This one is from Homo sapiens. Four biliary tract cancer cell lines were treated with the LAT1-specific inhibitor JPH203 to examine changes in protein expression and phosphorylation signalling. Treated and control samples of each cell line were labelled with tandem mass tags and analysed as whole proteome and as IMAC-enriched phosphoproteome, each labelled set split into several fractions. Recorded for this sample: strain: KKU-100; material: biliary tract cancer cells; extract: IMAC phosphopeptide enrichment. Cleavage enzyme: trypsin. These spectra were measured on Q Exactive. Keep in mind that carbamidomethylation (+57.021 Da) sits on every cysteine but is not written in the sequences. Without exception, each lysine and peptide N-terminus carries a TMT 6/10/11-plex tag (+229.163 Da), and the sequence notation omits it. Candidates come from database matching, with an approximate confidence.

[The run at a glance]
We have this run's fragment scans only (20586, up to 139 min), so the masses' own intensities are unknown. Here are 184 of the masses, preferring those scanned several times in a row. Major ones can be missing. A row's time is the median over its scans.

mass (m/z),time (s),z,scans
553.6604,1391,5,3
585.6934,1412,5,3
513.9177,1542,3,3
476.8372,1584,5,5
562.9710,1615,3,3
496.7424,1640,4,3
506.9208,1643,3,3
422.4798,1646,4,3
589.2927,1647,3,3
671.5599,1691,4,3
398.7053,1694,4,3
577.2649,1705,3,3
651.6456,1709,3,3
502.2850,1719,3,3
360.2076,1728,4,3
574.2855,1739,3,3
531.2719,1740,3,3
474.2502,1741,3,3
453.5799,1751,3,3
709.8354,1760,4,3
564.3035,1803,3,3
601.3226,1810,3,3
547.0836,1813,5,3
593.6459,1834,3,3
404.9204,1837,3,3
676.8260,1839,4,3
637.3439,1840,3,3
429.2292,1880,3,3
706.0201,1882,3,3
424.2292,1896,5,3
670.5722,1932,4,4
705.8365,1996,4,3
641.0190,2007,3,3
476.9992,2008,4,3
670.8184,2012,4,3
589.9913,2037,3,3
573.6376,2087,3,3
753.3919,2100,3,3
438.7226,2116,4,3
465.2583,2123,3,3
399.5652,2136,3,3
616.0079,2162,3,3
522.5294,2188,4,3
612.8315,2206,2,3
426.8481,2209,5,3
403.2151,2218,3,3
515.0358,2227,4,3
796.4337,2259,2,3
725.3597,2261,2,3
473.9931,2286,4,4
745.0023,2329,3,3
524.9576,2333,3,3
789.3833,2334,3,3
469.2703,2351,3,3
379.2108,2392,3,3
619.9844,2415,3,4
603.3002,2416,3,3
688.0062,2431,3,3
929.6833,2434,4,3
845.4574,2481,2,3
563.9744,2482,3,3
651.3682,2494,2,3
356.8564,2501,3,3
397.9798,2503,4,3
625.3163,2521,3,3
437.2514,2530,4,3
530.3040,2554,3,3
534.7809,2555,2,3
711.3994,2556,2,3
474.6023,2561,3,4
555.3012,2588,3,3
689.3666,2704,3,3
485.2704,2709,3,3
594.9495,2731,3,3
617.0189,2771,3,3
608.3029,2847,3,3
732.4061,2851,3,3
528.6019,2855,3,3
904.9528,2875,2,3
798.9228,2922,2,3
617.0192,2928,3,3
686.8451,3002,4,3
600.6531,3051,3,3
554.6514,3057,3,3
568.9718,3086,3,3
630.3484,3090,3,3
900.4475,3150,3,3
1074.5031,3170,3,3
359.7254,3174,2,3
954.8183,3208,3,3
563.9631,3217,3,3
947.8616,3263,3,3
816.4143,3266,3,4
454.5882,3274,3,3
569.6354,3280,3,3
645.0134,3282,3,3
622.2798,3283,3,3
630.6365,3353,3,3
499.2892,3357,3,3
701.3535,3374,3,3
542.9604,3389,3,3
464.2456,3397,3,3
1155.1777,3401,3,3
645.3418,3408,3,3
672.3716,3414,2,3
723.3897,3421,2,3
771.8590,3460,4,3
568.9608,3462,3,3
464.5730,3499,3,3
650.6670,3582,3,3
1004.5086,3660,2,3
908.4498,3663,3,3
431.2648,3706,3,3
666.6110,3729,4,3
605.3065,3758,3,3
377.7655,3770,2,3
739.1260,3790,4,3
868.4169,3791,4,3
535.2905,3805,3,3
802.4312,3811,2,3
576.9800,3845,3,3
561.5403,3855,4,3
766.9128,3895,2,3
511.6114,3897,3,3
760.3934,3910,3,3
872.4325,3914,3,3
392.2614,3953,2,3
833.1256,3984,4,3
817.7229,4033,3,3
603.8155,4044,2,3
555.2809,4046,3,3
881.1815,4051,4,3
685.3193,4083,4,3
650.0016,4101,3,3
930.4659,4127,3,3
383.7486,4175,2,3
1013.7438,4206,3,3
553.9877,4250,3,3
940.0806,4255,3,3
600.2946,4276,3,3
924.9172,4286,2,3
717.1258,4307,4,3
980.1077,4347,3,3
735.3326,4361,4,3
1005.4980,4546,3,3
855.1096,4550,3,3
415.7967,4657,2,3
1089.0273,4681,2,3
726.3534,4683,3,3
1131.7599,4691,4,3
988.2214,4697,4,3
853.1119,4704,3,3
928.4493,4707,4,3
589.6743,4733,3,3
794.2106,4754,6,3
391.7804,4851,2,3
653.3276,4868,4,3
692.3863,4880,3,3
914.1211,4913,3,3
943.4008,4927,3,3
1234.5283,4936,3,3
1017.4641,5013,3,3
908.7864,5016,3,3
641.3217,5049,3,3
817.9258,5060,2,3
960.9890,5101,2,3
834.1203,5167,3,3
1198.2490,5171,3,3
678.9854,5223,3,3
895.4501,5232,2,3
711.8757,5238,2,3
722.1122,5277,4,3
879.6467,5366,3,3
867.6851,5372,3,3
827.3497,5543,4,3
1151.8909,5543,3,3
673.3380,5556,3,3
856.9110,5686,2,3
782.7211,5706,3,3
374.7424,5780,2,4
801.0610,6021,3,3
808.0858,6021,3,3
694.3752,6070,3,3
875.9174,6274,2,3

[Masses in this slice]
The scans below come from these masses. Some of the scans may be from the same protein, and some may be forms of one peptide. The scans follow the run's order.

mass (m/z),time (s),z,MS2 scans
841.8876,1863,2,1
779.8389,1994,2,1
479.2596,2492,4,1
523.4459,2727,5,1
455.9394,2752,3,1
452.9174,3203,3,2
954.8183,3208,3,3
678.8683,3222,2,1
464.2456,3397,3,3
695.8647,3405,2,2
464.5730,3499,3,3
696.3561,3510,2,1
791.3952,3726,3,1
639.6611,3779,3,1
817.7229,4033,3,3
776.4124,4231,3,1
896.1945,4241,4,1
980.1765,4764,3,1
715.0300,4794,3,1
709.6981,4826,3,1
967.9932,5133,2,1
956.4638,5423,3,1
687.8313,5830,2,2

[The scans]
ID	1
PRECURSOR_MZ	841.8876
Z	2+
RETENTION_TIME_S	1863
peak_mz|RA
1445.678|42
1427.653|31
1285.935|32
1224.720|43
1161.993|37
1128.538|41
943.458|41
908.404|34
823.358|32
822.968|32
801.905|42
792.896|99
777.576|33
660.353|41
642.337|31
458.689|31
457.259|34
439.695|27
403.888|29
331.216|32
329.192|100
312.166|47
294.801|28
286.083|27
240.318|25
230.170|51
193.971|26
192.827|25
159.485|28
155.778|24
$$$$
ID: TGS[Phospho]GQGPSSTGQPGR
P(correct): 85%
Alternative assignments: other (15%)
From: Protein AHNAK2 (AHNAK2, Q8IVF2)
Matched peaks:
y3 329.192
precursor-H3PO4 2+ 792.896
cleaved tag 230.170
y3-NH3 312.166
y10 943.458
y12 1128.538
b1 331.216
b5-H3PO4 642.337

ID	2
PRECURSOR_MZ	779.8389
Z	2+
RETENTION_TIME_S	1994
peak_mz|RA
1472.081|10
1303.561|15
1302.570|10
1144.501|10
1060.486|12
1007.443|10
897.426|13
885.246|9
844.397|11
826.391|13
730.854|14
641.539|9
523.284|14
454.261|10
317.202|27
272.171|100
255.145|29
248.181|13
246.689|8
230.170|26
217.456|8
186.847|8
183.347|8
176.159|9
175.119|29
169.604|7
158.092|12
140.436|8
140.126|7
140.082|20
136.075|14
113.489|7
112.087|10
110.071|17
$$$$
ID: SHS[Phospho]SSEAYEPR
P(correct): 65%
Alternative assignments: SHSSS[Phospho]EAYEPR (20%); SHSS[Phospho]SEAYEPR (15%)
These differ only in where the modification sits.
From: Protein AHNAK2 (AHNAK2, Q8IVF2)
Matched peaks for the first candidate:
y2 272.171
y1 175.119
y2-NH3 255.145
b1 317.202
cleaved tag 230.170
immonium H 110.071
precursor-H3PO4 2+ 730.854
immonium Y 136.075
b3-H3PO4 523.284
b6-H3PO4 826.391
b7-H3PO4 897.426
y1-NH3 158.092
b8-H3PO4 1060.486
b2 454.261
y9-H3PO4 1007.443
immonium R-NH3 112.087
y10-H3PO4 1144.501

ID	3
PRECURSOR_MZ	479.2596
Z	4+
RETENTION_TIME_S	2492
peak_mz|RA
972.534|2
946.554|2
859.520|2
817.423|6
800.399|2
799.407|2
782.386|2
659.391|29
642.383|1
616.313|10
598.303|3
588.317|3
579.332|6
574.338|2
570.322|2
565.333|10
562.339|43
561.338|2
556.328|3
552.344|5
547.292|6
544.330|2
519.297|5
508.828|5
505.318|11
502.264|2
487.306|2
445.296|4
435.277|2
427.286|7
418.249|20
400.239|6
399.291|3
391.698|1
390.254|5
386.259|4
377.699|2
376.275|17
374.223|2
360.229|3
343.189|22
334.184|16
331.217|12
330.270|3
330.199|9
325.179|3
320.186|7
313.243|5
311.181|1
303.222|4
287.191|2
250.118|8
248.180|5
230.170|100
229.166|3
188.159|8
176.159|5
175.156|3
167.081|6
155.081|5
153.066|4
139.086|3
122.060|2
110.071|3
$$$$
ID: TSES[Phospho]PSKPGEK
P(correct): 98%
From: Isoform 5 of Calpastatin (CAST, P20810-5)
Matched peaks:
cleaved tag 230.170
y3 562.339
y4 659.391
b2 418.249
y1 376.275
b1 331.217
y2 505.318
b4-H3PO4 616.313
y4 2+ 330.199
internal-SK-H2O 427.286
b3 547.292
b7-H3PO4 2+ 579.332
b2-H2O 400.239
a2 390.254
internal-PG 155.081
y6 2+ 552.344
y5 2+ 508.828
a3 519.297
internal-SK 445.296
a1 303.222
y3-H2O 544.330
b6-H3PO4 800.399
y2-H2O 487.306

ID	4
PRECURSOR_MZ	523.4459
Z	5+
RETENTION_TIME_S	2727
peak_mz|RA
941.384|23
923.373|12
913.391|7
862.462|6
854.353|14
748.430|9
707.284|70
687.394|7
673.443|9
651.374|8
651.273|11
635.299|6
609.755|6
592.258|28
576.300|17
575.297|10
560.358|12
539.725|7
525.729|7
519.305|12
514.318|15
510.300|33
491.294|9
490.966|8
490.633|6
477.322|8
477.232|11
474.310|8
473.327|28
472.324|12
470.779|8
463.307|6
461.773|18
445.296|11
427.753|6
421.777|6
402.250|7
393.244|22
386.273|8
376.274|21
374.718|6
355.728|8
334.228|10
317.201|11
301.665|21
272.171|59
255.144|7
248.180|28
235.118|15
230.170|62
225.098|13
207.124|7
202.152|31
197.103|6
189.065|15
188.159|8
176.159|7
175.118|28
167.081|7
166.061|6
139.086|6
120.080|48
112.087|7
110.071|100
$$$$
ID: SCDDFSHM[Oxidation]GTLPHSKS[Phospho]PR
P(correct): 85%
Alternative assignments: SCDDFSHM[Oxidation]GTLPHS[Phospho]KSPR (10%)
These differ only in where the modification sits.
From: Breast cancer anti-estrogen resistance protein 3 (BCAR3, O75815)
Matched peaks for the first candidate:
immonium H 110.071
b4 707.284
cleaved tag 230.170
y2 272.171
immonium F 120.080
y7-H3PO4 2+ 510.300
y1 175.118
b3 592.258
b6 941.384
y5-H3PO4 2+ 393.244
y6-H3PO4 2+ 461.773
internal-PH 235.118
b5 854.353
internal-SH 225.098
b6-H2O 923.373
b1 317.201
b2 477.232
internal-SK 445.296
b7 2+ 539.725
a6 913.391
internal-PH-CO 207.124
y2-NH3 255.144
immonium R-NH3 112.087
internal-SH-CO 197.103

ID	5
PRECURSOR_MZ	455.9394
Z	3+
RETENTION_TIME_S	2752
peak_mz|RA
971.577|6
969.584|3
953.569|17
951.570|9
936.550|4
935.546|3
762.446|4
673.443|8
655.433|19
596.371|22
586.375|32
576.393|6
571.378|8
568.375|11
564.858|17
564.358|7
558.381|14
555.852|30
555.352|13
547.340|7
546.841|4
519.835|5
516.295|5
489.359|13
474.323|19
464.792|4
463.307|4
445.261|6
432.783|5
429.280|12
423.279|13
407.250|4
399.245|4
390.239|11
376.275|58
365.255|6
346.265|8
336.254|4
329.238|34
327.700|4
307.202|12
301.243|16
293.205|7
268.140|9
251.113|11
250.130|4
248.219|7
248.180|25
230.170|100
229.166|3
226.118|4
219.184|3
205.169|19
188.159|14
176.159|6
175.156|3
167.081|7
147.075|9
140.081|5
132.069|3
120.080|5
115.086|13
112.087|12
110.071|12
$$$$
ID: VQRPS[Phospho]LK
P(correct): 99%
From: Protein AHNAK2 (AHNAK2, Q8IVF2) (or a close relative)
Matched peaks:
cleaved tag 230.170
y1 376.275
b1 329.238
b3-NH3 596.371
y4-H3PO4 655.433
a1 301.243
y3-H3PO4 558.381
precursor-H3PO4 3+ 423.279
y2 489.359
immonium R-NH3 112.087
b3 2+ 307.202
b5-H3PO4 2+ 390.239

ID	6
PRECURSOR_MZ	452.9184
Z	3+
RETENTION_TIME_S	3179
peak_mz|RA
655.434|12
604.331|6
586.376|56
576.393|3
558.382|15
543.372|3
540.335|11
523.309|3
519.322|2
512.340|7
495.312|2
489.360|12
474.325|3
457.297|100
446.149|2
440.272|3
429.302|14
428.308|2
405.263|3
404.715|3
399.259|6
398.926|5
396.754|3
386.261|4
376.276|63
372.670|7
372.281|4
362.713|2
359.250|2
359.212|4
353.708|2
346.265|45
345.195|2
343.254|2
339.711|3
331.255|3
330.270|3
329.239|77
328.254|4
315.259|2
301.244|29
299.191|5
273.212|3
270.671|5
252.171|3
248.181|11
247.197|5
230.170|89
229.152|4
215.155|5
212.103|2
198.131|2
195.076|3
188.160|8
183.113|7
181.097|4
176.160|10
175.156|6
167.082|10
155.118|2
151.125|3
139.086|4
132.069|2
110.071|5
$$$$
ID: VQM[Oxidation]PS[Phospho]LK
P(correct): 99%
From: Protein AHNAK2 (AHNAK2, Q8IVF2)
Matched peaks:
b2 457.297
cleaved tag 230.170
b1 329.239
y1 376.276
a1 301.244
y3-H3PO4 558.382
a2 429.302
y2 489.360
y4-H3PO4 655.434
b3-CH4SO 540.335
b3 604.331
b2-NH3 440.272
y1-NH3 359.250

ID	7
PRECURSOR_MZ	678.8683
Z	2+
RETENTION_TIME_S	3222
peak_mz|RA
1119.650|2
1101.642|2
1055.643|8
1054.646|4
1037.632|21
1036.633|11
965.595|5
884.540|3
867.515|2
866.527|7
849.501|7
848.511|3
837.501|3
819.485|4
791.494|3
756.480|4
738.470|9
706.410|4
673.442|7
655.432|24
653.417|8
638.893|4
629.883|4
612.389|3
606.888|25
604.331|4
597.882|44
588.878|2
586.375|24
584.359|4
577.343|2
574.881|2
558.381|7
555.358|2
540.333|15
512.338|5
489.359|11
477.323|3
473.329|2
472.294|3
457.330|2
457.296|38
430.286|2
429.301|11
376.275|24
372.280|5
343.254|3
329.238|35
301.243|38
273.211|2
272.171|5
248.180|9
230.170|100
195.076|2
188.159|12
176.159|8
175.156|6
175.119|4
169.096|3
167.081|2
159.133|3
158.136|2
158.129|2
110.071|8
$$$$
The same neutral mass as scan 6, in a different charge state. The peaks in common include that scan's b1, b2, b3, y1 and y2.
ID: VQM[Oxidation]PS[Phospho]LK
P(correct): 90%
From: Protein AHNAK2 (AHNAK2, Q8IVF2)
Matched peaks:
cleaved tag 230.170
b2 457.296
a1 301.243
b1 329.238
y1 376.275
y4-H3PO4 655.432
b3-CH4SO 540.333
a2 429.301
y2 489.359
y3-H3PO4 558.381
b3 604.331
precursor-H3PO4 2+ 629.883

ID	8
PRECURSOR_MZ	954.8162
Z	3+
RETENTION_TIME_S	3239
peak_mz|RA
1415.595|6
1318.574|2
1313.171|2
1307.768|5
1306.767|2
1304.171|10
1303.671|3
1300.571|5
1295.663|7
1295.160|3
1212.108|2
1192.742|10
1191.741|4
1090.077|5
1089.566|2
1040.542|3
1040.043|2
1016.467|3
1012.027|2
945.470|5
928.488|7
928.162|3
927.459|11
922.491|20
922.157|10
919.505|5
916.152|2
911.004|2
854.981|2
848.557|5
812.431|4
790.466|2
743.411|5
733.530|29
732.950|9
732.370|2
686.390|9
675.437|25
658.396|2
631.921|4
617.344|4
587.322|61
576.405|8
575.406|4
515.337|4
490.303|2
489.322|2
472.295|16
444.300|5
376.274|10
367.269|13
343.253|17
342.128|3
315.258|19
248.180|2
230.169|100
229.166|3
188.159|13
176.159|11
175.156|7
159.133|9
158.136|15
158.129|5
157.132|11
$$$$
ID: IEDVGS[Phospho]DEEDDSGKDKK
P(correct): 99%
From: Heat shock protein HSP 90-beta (HSP90AB1, P08238) (or a close relative)
Matched peaks:
cleaved tag 230.169
b3 587.322
y2 733.530
y6 2+ 675.437
precursor-H3PO4 3+ iso1 922.491
a1 315.258
b1 343.253
b2 472.295
y2 2+ 367.269
b7-H3PO4 927.459
y1 376.274
precursor-H3PO4 3+ 922.157
b4 686.390
y7 2+ 732.950
b11-H3PO4 1415.595
b5 743.411
y14-H3PO4 2+ iso1 1090.077
a2 444.300
y10 2+ 919.505
b10-H3PO4 1300.571
y3 848.557
b6-H3PO4 812.431
internal-DSGK 617.344
y5 2+ 631.921
y13-H3PO4 2+ iso1 1040.542
b15-H3PO4 2+ 1016.467
a4 658.396
y14-H3PO4 2+ 1089.566
y8 2+ 790.466
y13-H3PO4 2+ 1040.043
y9 2+ 854.981

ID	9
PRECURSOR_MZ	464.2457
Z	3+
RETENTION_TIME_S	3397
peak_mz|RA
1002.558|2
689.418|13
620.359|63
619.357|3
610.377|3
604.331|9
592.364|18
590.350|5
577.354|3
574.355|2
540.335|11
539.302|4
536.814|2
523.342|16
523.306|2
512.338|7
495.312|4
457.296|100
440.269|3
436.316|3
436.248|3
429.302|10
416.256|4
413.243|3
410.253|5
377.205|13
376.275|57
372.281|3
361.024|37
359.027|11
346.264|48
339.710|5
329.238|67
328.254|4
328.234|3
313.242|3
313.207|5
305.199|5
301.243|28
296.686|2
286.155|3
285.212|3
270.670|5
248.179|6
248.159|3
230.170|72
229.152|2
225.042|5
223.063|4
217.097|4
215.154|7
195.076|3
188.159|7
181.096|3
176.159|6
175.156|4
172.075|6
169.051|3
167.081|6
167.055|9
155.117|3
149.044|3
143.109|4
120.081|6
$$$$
ID: VQM[Oxidation]PS[Phospho]FK
P(correct): 99%
From: Protein AHNAK2 (AHNAK2, Q8IVF2)
Matched peaks:
b2 457.296
cleaved tag 230.170
b1 329.238
y1 376.275
a1 301.243
y3-H3PO4 592.364
y2 523.342
y4-H3PO4 689.418
b3-CH4SO 540.335
a2 429.302
b3 604.331
immonium F 120.081
b2-NH3 440.269
y3-H3PO4 2+ 296.686

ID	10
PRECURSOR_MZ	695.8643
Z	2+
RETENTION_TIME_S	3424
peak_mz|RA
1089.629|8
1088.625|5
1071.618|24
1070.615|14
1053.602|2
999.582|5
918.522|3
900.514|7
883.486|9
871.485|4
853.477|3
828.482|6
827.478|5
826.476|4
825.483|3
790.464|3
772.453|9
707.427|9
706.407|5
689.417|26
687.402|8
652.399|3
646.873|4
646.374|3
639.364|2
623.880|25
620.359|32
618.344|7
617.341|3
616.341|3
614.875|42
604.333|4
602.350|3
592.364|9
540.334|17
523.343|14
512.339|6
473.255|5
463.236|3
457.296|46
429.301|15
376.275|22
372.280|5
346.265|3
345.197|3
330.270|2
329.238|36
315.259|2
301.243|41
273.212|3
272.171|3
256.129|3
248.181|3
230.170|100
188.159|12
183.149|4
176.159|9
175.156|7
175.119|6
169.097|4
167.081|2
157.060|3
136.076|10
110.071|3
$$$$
Same neutral mass as scan 9, in a different charge state and at about the same time. Recurring here: scan 9's b1, b2, b3, y1 and y2.
ID: VQM[Oxidation]PS[Phospho]FK
P(correct): 99%
From: Protein AHNAK2 (AHNAK2, Q8IVF2)
Matched peaks:
cleaved tag 230.170
b2 457.296
a1 301.243
b1 329.238
y4-H3PO4 689.417
y1 376.275
b3-CH4SO 540.334
a2 429.301
y2 523.343
y3-H3PO4 592.364
b3 604.333
precursor-H3PO4 2+ 646.873

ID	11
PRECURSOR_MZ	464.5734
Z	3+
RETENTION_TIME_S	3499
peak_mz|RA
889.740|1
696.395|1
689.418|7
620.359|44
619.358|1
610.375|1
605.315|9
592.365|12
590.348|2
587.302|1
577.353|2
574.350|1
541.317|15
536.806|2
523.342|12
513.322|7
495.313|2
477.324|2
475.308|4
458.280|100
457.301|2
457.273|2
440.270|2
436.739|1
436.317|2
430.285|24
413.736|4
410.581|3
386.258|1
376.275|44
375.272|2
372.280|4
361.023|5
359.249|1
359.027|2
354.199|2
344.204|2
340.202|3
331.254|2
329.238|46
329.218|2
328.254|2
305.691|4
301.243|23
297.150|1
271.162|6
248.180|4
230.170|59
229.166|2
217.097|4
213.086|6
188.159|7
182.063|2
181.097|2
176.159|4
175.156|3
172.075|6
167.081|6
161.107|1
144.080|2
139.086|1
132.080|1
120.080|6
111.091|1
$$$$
ID: VEM[Oxidation]PS[Phospho]FK
P(correct): 99%
From: Protein AHNAK2 (AHNAK2, Q8IVF2)
Matched peaks:
b2 458.280
cleaved tag 230.170
b1 329.238
y1 376.275
a2 430.285
a1 301.243
b3-CH4SO 541.317
y3-H3PO4 592.365
y2 523.342
b3 605.315
y4-H3PO4 689.418
immonium F 120.080
b2-H2O 440.270
b3-H2O 587.302
y1-NH3 359.249

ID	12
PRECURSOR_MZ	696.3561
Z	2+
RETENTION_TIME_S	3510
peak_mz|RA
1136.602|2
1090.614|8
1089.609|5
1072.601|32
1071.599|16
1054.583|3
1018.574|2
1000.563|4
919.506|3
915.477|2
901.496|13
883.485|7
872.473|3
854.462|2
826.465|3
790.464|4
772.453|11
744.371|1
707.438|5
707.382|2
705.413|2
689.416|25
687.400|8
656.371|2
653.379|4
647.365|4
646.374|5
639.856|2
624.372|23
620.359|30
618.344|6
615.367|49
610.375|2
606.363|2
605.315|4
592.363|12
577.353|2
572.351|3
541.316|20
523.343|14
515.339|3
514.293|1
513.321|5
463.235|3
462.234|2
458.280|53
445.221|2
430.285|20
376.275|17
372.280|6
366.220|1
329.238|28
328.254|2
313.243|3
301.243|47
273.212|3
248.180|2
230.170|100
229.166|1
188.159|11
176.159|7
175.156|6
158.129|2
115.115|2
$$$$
Same neutral mass as scan 11, in a different charge state and at about the same time. Recurring here: scan 11's b1, b2, b3, y1 and y2.
ID: VEM[Oxidation]PS[Phospho]FK
P(correct): 99%
From: Protein AHNAK2 (AHNAK2, Q8IVF2)
Matched peaks:
cleaved tag 230.170
b2 458.280
a1 301.243
b1 329.238
y4-H3PO4 689.416
a2 430.285
b3-CH4SO 541.316
y1 376.275
y2 523.343
y3-H3PO4 592.363
precursor-H3PO4 2+ 647.365
b3 605.315

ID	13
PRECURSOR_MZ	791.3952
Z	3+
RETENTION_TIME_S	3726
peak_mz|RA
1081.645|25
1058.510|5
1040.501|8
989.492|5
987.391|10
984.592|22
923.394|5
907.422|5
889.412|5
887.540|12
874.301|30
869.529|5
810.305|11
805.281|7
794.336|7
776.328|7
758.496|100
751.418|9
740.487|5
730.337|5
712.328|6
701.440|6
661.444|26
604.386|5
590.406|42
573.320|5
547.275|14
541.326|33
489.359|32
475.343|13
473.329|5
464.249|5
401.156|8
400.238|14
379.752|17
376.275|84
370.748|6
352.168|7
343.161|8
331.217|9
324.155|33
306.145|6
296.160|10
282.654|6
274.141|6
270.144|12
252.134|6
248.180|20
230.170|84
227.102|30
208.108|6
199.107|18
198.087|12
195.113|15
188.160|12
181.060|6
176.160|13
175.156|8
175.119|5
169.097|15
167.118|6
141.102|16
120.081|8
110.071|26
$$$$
ID: TS[Phospho]M[Oxidation]CSIQSAPPEPATLK
P(correct): 98%
From: Isoform 5 of Calpastatin (CAST, P20810-5) (or a close relative)
Matched peaks:
y5 758.496
y1 376.275
cleaved tag 230.170
y3 590.406
y8 2+ 541.326
internal-PPE 324.155
y2 489.359
b5-H2O 874.301
internal-PE 227.102
y4 661.444
y8 1081.645
y7 984.592
internal-PE-CO 199.107
y5 2+ 379.752
internal-AP-CO 141.102
internal-AP 169.097
internal-PP 195.113
b3-H3PO4 547.275
b2-H3PO4 400.238
internal-PAT 270.144
y6 887.540
b6-H2O 987.391
b1 331.217
b4 805.281
b5-H3PO4 794.336
internal-PAT-H2O 252.134
y5-H2O 2+ 370.748
internal-PP-CO 167.118
internal-PPE-H2O 306.145
b6-H3PO4 907.422
y5-H2O 740.487
y6-H2O 869.529

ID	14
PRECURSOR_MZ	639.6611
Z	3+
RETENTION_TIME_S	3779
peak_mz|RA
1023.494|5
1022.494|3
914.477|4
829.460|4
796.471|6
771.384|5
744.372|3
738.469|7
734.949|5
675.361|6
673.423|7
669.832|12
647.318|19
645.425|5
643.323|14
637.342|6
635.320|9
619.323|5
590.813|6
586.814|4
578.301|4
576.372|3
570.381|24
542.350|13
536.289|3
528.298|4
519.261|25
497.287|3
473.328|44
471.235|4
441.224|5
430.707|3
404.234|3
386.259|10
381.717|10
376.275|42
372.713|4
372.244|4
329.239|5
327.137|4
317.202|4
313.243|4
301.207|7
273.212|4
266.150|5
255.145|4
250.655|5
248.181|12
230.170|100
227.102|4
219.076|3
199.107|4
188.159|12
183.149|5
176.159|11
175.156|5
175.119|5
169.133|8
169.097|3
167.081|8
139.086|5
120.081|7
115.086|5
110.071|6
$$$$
ID: unknown

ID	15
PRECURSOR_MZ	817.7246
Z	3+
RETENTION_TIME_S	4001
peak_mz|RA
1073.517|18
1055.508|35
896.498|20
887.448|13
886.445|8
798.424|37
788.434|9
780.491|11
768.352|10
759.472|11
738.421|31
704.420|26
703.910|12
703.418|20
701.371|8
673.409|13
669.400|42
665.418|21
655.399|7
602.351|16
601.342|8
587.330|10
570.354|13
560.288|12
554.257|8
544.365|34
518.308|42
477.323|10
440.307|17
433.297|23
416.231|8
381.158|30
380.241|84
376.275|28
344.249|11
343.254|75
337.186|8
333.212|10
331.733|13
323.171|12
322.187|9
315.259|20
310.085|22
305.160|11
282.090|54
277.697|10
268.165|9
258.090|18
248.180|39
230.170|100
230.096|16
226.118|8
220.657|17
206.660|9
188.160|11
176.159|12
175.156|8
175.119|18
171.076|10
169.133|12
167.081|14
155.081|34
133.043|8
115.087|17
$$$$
ID: LPPQSSGVDTSPCPNS[Phospho]PVFR
P(correct): 99%
From: Breast cancer anti-estrogen resistance protein 3 (BCAR3, O75815)
Matched peaks:
cleaved tag 230.170
b1 343.254
y4 518.308
y7-H3PO4 798.424
y9-H3PO4 1055.508
b4 665.418
b7 896.498
a1 315.259
y1 175.119
b2 440.307
internal-PPQ 323.171
y2-NH3 305.160
y5-H3PO4 587.330
y2 322.187
immonium C(cam) 133.043
y6-H3PO4 701.371
internal-PPQSSG 554.257

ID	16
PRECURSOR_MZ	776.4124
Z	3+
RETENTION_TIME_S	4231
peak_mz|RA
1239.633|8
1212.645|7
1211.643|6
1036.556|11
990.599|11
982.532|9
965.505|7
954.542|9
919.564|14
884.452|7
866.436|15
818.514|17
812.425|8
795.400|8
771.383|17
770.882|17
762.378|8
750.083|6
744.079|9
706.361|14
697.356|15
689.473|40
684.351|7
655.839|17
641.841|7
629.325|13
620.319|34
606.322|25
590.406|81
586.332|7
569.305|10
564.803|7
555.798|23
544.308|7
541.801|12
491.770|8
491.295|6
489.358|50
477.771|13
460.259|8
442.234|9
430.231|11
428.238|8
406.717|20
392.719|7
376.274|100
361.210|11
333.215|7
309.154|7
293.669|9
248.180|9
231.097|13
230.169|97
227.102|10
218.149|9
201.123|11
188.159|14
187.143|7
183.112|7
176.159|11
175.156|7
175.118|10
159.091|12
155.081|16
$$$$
ID: MS[Phospho]RPEAVQEATEVTLK
P(correct): 90%
From: Protein AHNAK2 (AHNAK2, Q8IVF2)
Matched peaks:
y1 376.274
cleaved tag 230.169
y3 590.406
y2 489.358
y4 689.473
b9-H3PO4 2+ 620.319
b8-H3PO4 2+ 555.798
b5-H3PO4 2+ 406.717
b10-H3PO4 2+ 655.839
b12-H3PO4 2+ iso1 771.383
y5 818.514
b12-H3PO4 2+ 770.882
b11-H3PO4 2+ 706.361
y6 919.564
internal-TE 231.097
internal-VT 201.123
b1 361.210
b2-H3PO4 430.231
y7 990.599
internal-PE 227.102
b7-H3PO4 982.532
b3-H3PO4 2+ 293.669
b6-H3PO4 2+ 442.234
b5-H3PO4 812.425
b7-H3PO4 2+ 491.770
b9-H3PO4 1239.633
b3-H3PO4 586.332
a1 333.215
internal-VT-H2O 183.112

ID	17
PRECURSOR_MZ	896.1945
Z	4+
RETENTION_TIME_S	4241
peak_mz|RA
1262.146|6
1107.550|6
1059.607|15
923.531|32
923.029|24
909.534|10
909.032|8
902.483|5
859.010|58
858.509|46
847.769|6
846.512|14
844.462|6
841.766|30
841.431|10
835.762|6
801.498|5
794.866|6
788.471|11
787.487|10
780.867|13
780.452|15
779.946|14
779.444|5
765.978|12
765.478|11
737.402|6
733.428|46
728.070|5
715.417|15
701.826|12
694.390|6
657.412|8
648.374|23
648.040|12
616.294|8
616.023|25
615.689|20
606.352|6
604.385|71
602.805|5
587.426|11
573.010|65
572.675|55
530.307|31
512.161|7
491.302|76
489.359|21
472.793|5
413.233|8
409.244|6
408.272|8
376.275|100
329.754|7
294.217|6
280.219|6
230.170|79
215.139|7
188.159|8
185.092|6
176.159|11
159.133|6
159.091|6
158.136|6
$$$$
ID: KVEEDLKADEPSS[Phospho]EES[Phospho]DLEIDK
P(correct): 40%
Alternative assignments: KVEEDLKADEPS[Phospho]SEES[Phospho]DLEIDK (40%); KVEEDLKADEPS[Phospho]S[Phospho]EESDLEIDK (20%)
These differ only in where the modification sits.
From: Hsc70-interacting protein (ST13, P50502) (or a close relative)
Matched peaks for the first candidate:
y1 376.275
cleaved tag 230.170
y2 491.302
y3 604.385
b9 3+ iso1 573.010
b9 2+ iso1 859.010
b9 3+ 572.675
b9 2+ 858.509
y4 733.428
b10 2+ iso1 923.531
b5 2+ 530.307
b10 3+ iso1 616.023
b10 2+ 923.029
b11 3+ iso1 648.374
b10 3+ 615.689
b5 1059.607
y4-H2O 715.417
y5 846.512
b7 2+ iso1 765.978
b11 3+ 648.040
b1 587.426
b7 2+ 765.478
internal-DLKA 657.412
b3 2+ 408.272
b1 2+ 294.217
internal-PS 185.092
b4 2+ 472.793

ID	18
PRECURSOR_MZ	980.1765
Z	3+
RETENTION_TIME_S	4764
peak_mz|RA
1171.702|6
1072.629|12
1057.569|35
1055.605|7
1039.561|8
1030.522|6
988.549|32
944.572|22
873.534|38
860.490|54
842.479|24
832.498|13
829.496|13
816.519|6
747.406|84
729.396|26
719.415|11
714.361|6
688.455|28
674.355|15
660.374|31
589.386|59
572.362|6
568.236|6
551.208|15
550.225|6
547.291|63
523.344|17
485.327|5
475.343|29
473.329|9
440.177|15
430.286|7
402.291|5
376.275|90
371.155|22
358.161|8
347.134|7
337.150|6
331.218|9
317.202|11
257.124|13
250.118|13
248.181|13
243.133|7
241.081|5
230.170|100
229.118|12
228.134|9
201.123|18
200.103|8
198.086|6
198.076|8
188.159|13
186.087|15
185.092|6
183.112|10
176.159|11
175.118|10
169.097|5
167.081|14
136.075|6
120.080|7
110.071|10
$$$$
ID: TTDLSIQS[Phospho]PSADLEVQAGQVNVK
P(correct): 95%
From: Protein AHNAK2 (AHNAK2, Q8IVF2)
Matched peaks:
cleaved tag 230.170
y1 376.275
b5 747.406
b3 547.291
y3 589.386
b6 860.490
y6 873.534
b8-H3PO4 1057.569
b7 988.549
b4 660.374
y2 475.343
y4 688.455
b5-H2O 729.396
b6-H2O 842.479
internal-PSAD 371.155
y7 944.572
internal-LS 201.123
internal-GQ 186.087
internal-PS-H2O 167.081
a6 832.498
internal-QAG 257.124
y8 1072.629
internal-DL 229.118
a5 719.415
internal-LS-H2O 183.112
internal-VQ 228.134
b1 331.218
internal-QA 200.103
internal-DLE 358.161
y8-NH3 1055.605
internal-LE 243.133
y3-NH3 572.362
internal-PS 185.092
y5 816.519
y9 1171.702

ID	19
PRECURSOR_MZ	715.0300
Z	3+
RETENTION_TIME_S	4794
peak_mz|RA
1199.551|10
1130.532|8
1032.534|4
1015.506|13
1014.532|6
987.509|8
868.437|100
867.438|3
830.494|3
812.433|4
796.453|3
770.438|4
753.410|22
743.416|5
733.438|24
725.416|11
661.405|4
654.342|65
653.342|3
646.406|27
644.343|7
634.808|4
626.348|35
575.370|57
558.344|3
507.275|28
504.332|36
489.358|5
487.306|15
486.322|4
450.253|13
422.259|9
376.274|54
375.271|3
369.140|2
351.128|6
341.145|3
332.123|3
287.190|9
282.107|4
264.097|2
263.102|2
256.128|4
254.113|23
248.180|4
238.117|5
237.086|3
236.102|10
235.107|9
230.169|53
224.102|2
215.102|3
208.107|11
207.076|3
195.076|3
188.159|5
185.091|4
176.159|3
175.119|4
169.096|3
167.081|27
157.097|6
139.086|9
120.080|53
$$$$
ID: VEADVS[Phospho]LPSM[Oxidation]QGDLK
P(correct): 80%
Alternative assignments: VEADVSLPS[Phospho]M[Oxidation]QGDLK (10%)
These differ only in where the modification sits.
From: Protein AHNAK2 (AHNAK2, Q8IVF2)
Matched peaks for the first candidate:
y1 376.274
cleaved tag 230.169
b4 644.343
b5 743.416
y2 489.358
y4 661.405
b6-H3PO4 812.433

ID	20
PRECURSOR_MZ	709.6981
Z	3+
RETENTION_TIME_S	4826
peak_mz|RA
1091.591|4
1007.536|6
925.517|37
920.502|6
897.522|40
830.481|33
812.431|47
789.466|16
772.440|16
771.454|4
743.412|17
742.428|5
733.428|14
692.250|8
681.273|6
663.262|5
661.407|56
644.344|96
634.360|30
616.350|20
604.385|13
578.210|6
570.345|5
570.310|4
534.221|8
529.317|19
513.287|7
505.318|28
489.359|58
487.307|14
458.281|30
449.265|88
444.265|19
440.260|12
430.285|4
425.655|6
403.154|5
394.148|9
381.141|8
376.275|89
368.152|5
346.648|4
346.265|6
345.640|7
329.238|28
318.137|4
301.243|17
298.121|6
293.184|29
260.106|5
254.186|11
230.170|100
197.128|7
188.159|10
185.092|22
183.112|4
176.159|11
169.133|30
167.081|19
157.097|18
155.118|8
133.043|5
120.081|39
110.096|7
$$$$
ID: VEADVS[Phospho]LPSMQGDLK
P(correct): 99%
From: Protein AHNAK2 (AHNAK2, Q8IVF2)
Matched peaks:
cleaved tag 230.170
b4 644.344
y1 376.275
y2 489.359
y4 661.407
b6-H3PO4 812.431
b7-H3PO4 925.517
b2 458.281
b1 329.238
internal-PS 185.092
a4 616.350
b3 529.317
internal-PS-H2O 167.081
internal-PS-CO 157.097
b5 743.412
a1 301.243
y5 789.466
y5-NH3 772.440
y3 604.385
y7 1007.536
y6 920.502
internal-MQ 260.106
a2 430.285
y5-H2O 771.454

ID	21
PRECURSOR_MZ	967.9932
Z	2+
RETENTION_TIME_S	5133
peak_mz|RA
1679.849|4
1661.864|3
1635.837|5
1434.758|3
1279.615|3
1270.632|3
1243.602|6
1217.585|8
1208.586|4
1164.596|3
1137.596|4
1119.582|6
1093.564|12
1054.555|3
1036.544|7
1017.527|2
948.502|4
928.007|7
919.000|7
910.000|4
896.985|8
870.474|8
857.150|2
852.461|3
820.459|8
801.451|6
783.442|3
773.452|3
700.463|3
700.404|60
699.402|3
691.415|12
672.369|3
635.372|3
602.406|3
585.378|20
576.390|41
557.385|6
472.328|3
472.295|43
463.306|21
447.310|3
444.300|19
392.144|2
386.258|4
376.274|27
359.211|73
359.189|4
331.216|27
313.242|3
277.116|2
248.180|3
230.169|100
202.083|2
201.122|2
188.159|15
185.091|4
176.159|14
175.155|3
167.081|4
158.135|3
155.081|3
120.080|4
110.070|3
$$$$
ID: ELLDTS[Phospho]FEDLSK
P(correct): 90%
Alternative assignments: ELLDT[Phospho]SFEDLSK (5%)
These differ only in where the modification sits.
From: Ribonuclease P protein subunit p38 (RPP38, P78345)
Matched peaks for the first candidate:
cleaved tag 230.169
b1 359.211
b4 700.404
b2 472.295
y3 576.390
y1 376.274
a1 331.216
y2 463.306
b3 585.378
a2 444.300
y4 691.415
b6-H3PO4 870.474
y5 820.459
y7-H3PO4 1036.544
precursor-H3PO4 2+ 919.000
b5 801.451
a3 557.385
y8-H3PO4 1137.596
immonium F 120.080
a5 773.452
b5-H2O 783.442
internal-LS 201.122
internal-FED 392.144
internal-FE 277.116

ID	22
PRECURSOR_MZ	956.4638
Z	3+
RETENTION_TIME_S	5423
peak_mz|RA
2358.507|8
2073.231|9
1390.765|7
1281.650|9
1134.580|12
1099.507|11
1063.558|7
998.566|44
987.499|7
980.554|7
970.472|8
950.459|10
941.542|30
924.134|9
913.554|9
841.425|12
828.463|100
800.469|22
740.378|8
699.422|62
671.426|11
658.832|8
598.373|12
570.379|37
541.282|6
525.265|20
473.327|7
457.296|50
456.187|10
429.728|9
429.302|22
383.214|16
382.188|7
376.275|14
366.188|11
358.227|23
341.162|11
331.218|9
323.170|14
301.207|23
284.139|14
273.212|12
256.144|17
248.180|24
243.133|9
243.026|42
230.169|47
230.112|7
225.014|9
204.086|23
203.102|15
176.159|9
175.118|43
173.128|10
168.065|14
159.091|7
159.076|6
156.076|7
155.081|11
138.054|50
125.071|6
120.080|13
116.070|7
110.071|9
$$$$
ID: AGVLEELGPWGDSLEETGAATGS[Phospho]RR
P(correct): 40%
Alternative assignments: AGVLEELGPWGDSLEETGAAT[Phospho]GSRR (30%); AGVLEELGPWGDSLEET[Phospho]GAATGSRR (25%)
These differ only in where the modification sits.
From: Protein AHNAK2 (AHNAK2, Q8IVF2)
Matched peaks for the first candidate:
b6 828.463
b5 699.422
b3 457.296
cleaved tag 230.169
b8 998.566
y1 175.118
b4 570.379
b7 941.542
b2 358.227
b1 301.207
a6 800.469
a3 429.302
internal-PW-CO 256.144
internal-PW 284.139
a1 273.212
internal-GPW 341.162
a5 671.426
internal-GP 155.081
internal-PWGD 456.187
precursor-H2O 3+ 950.459
internal-LE 243.133
y2 331.218
y9-H3PO4 2+ 429.728
a7 913.554
y13-H3PO4 2+ 658.832
b8-H2O 980.554
immonium W 159.091
internal-TGA 230.112
y10-H3PO4 987.499
internal-TG 159.076

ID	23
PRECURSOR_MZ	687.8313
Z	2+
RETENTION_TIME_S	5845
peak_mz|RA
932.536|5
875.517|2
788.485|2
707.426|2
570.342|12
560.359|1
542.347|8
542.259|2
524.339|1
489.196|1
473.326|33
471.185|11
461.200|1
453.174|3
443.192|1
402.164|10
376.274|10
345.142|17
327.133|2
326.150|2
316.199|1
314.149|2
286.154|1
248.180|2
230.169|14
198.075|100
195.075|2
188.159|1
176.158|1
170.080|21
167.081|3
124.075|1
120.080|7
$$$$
ID: none found

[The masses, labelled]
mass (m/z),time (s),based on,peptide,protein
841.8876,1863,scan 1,TGS[Phospho]GQGPSSTGQPGR,AHNAK2
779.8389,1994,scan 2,SHS[Phospho]SSEAYEPR (site uncertain),AHNAK2
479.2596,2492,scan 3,TSES[Phospho]PSKPGEK,CAST
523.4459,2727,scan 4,SCDDFSHM[Oxidation]GTLPHSKS[Phospho]PR (site uncertain),BCAR3
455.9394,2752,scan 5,VQRPS[Phospho]LK,AHNAK2 (or a close relative)
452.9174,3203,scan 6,VQM[Oxidation]PS[Phospho]LK,AHNAK2
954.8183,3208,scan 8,IEDVGS[Phospho]DEEDDSGKDKK,HSP90AB1 (or a close relative)
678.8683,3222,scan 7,VQM[Oxidation]PS[Phospho]LK,AHNAK2
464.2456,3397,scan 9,VQM[Oxidation]PS[Phospho]FK,AHNAK2
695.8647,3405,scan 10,VQM[Oxidation]PS[Phospho]FK,AHNAK2
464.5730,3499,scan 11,VEM[Oxidation]PS[Phospho]FK,AHNAK2
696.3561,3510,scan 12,VEM[Oxidation]PS[Phospho]FK,AHNAK2
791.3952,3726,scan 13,TS[Phospho]M[Oxidation]CSIQSAPPEPATLK,CAST (or a close relative)
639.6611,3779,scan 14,not assigned,-
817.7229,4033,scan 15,LPPQSSGVDTSPCPNS[Phospho]PVFR,BCAR3
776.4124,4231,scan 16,MS[Phospho]RPEAVQEATEVTLK,AHNAK2
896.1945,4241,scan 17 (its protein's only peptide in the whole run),KVEEDLKADEPSS[Phospho]EES[Phospho]DLEIDK (site uncertain),ST13 (or a close relative) (rests on one peptide)
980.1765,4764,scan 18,TTDLSIQS[Phospho]PSADLEVQAGQVNVK,AHNAK2
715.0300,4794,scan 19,VEADVS[Phospho]LPSM[Oxidation]QGDLK (site uncertain),AHNAK2
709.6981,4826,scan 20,VEADVS[Phospho]LPSMQGDLK,AHNAK2
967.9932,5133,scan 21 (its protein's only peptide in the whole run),ELLDTS[Phospho]FEDLSK (site uncertain),RPP38 (rests on one peptide)
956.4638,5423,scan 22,AGVLEELGPWGDSLEETGAATGS[Phospho]RR (site uncertain),AHNAK2
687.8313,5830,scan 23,not assigned,-

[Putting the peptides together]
- Scans 1, 2, 5, 6, 7, 9, 10, 11, 12, 16, 18, 19, 20 and 22: 10 peptides of Protein AHNAK2 (AHNAK2, Q8IVF2). These scans cover residues 101-116, 278-288, 330-344, 353-377, 761-767, 919-925, 1193-1207, 1249-1255, 1579-1585 and 1703-1725 of its 5795 residues. 1 of the peptides could also come from a close relative.
- Scans 3 and 13: 2 peptides of Isoform 5 of Calpastatin (CAST, P20810-5). These scans cover residues 31-41 and 458-474 of its 756 residues. 1 of the peptides could also come from a close relative.
- Scans 4 and 15: 2 peptides of Breast cancer anti-estrogen resistance protein 3 (BCAR3, O75815). These scans cover residues 63-80 and 348-367 of its 825 residues.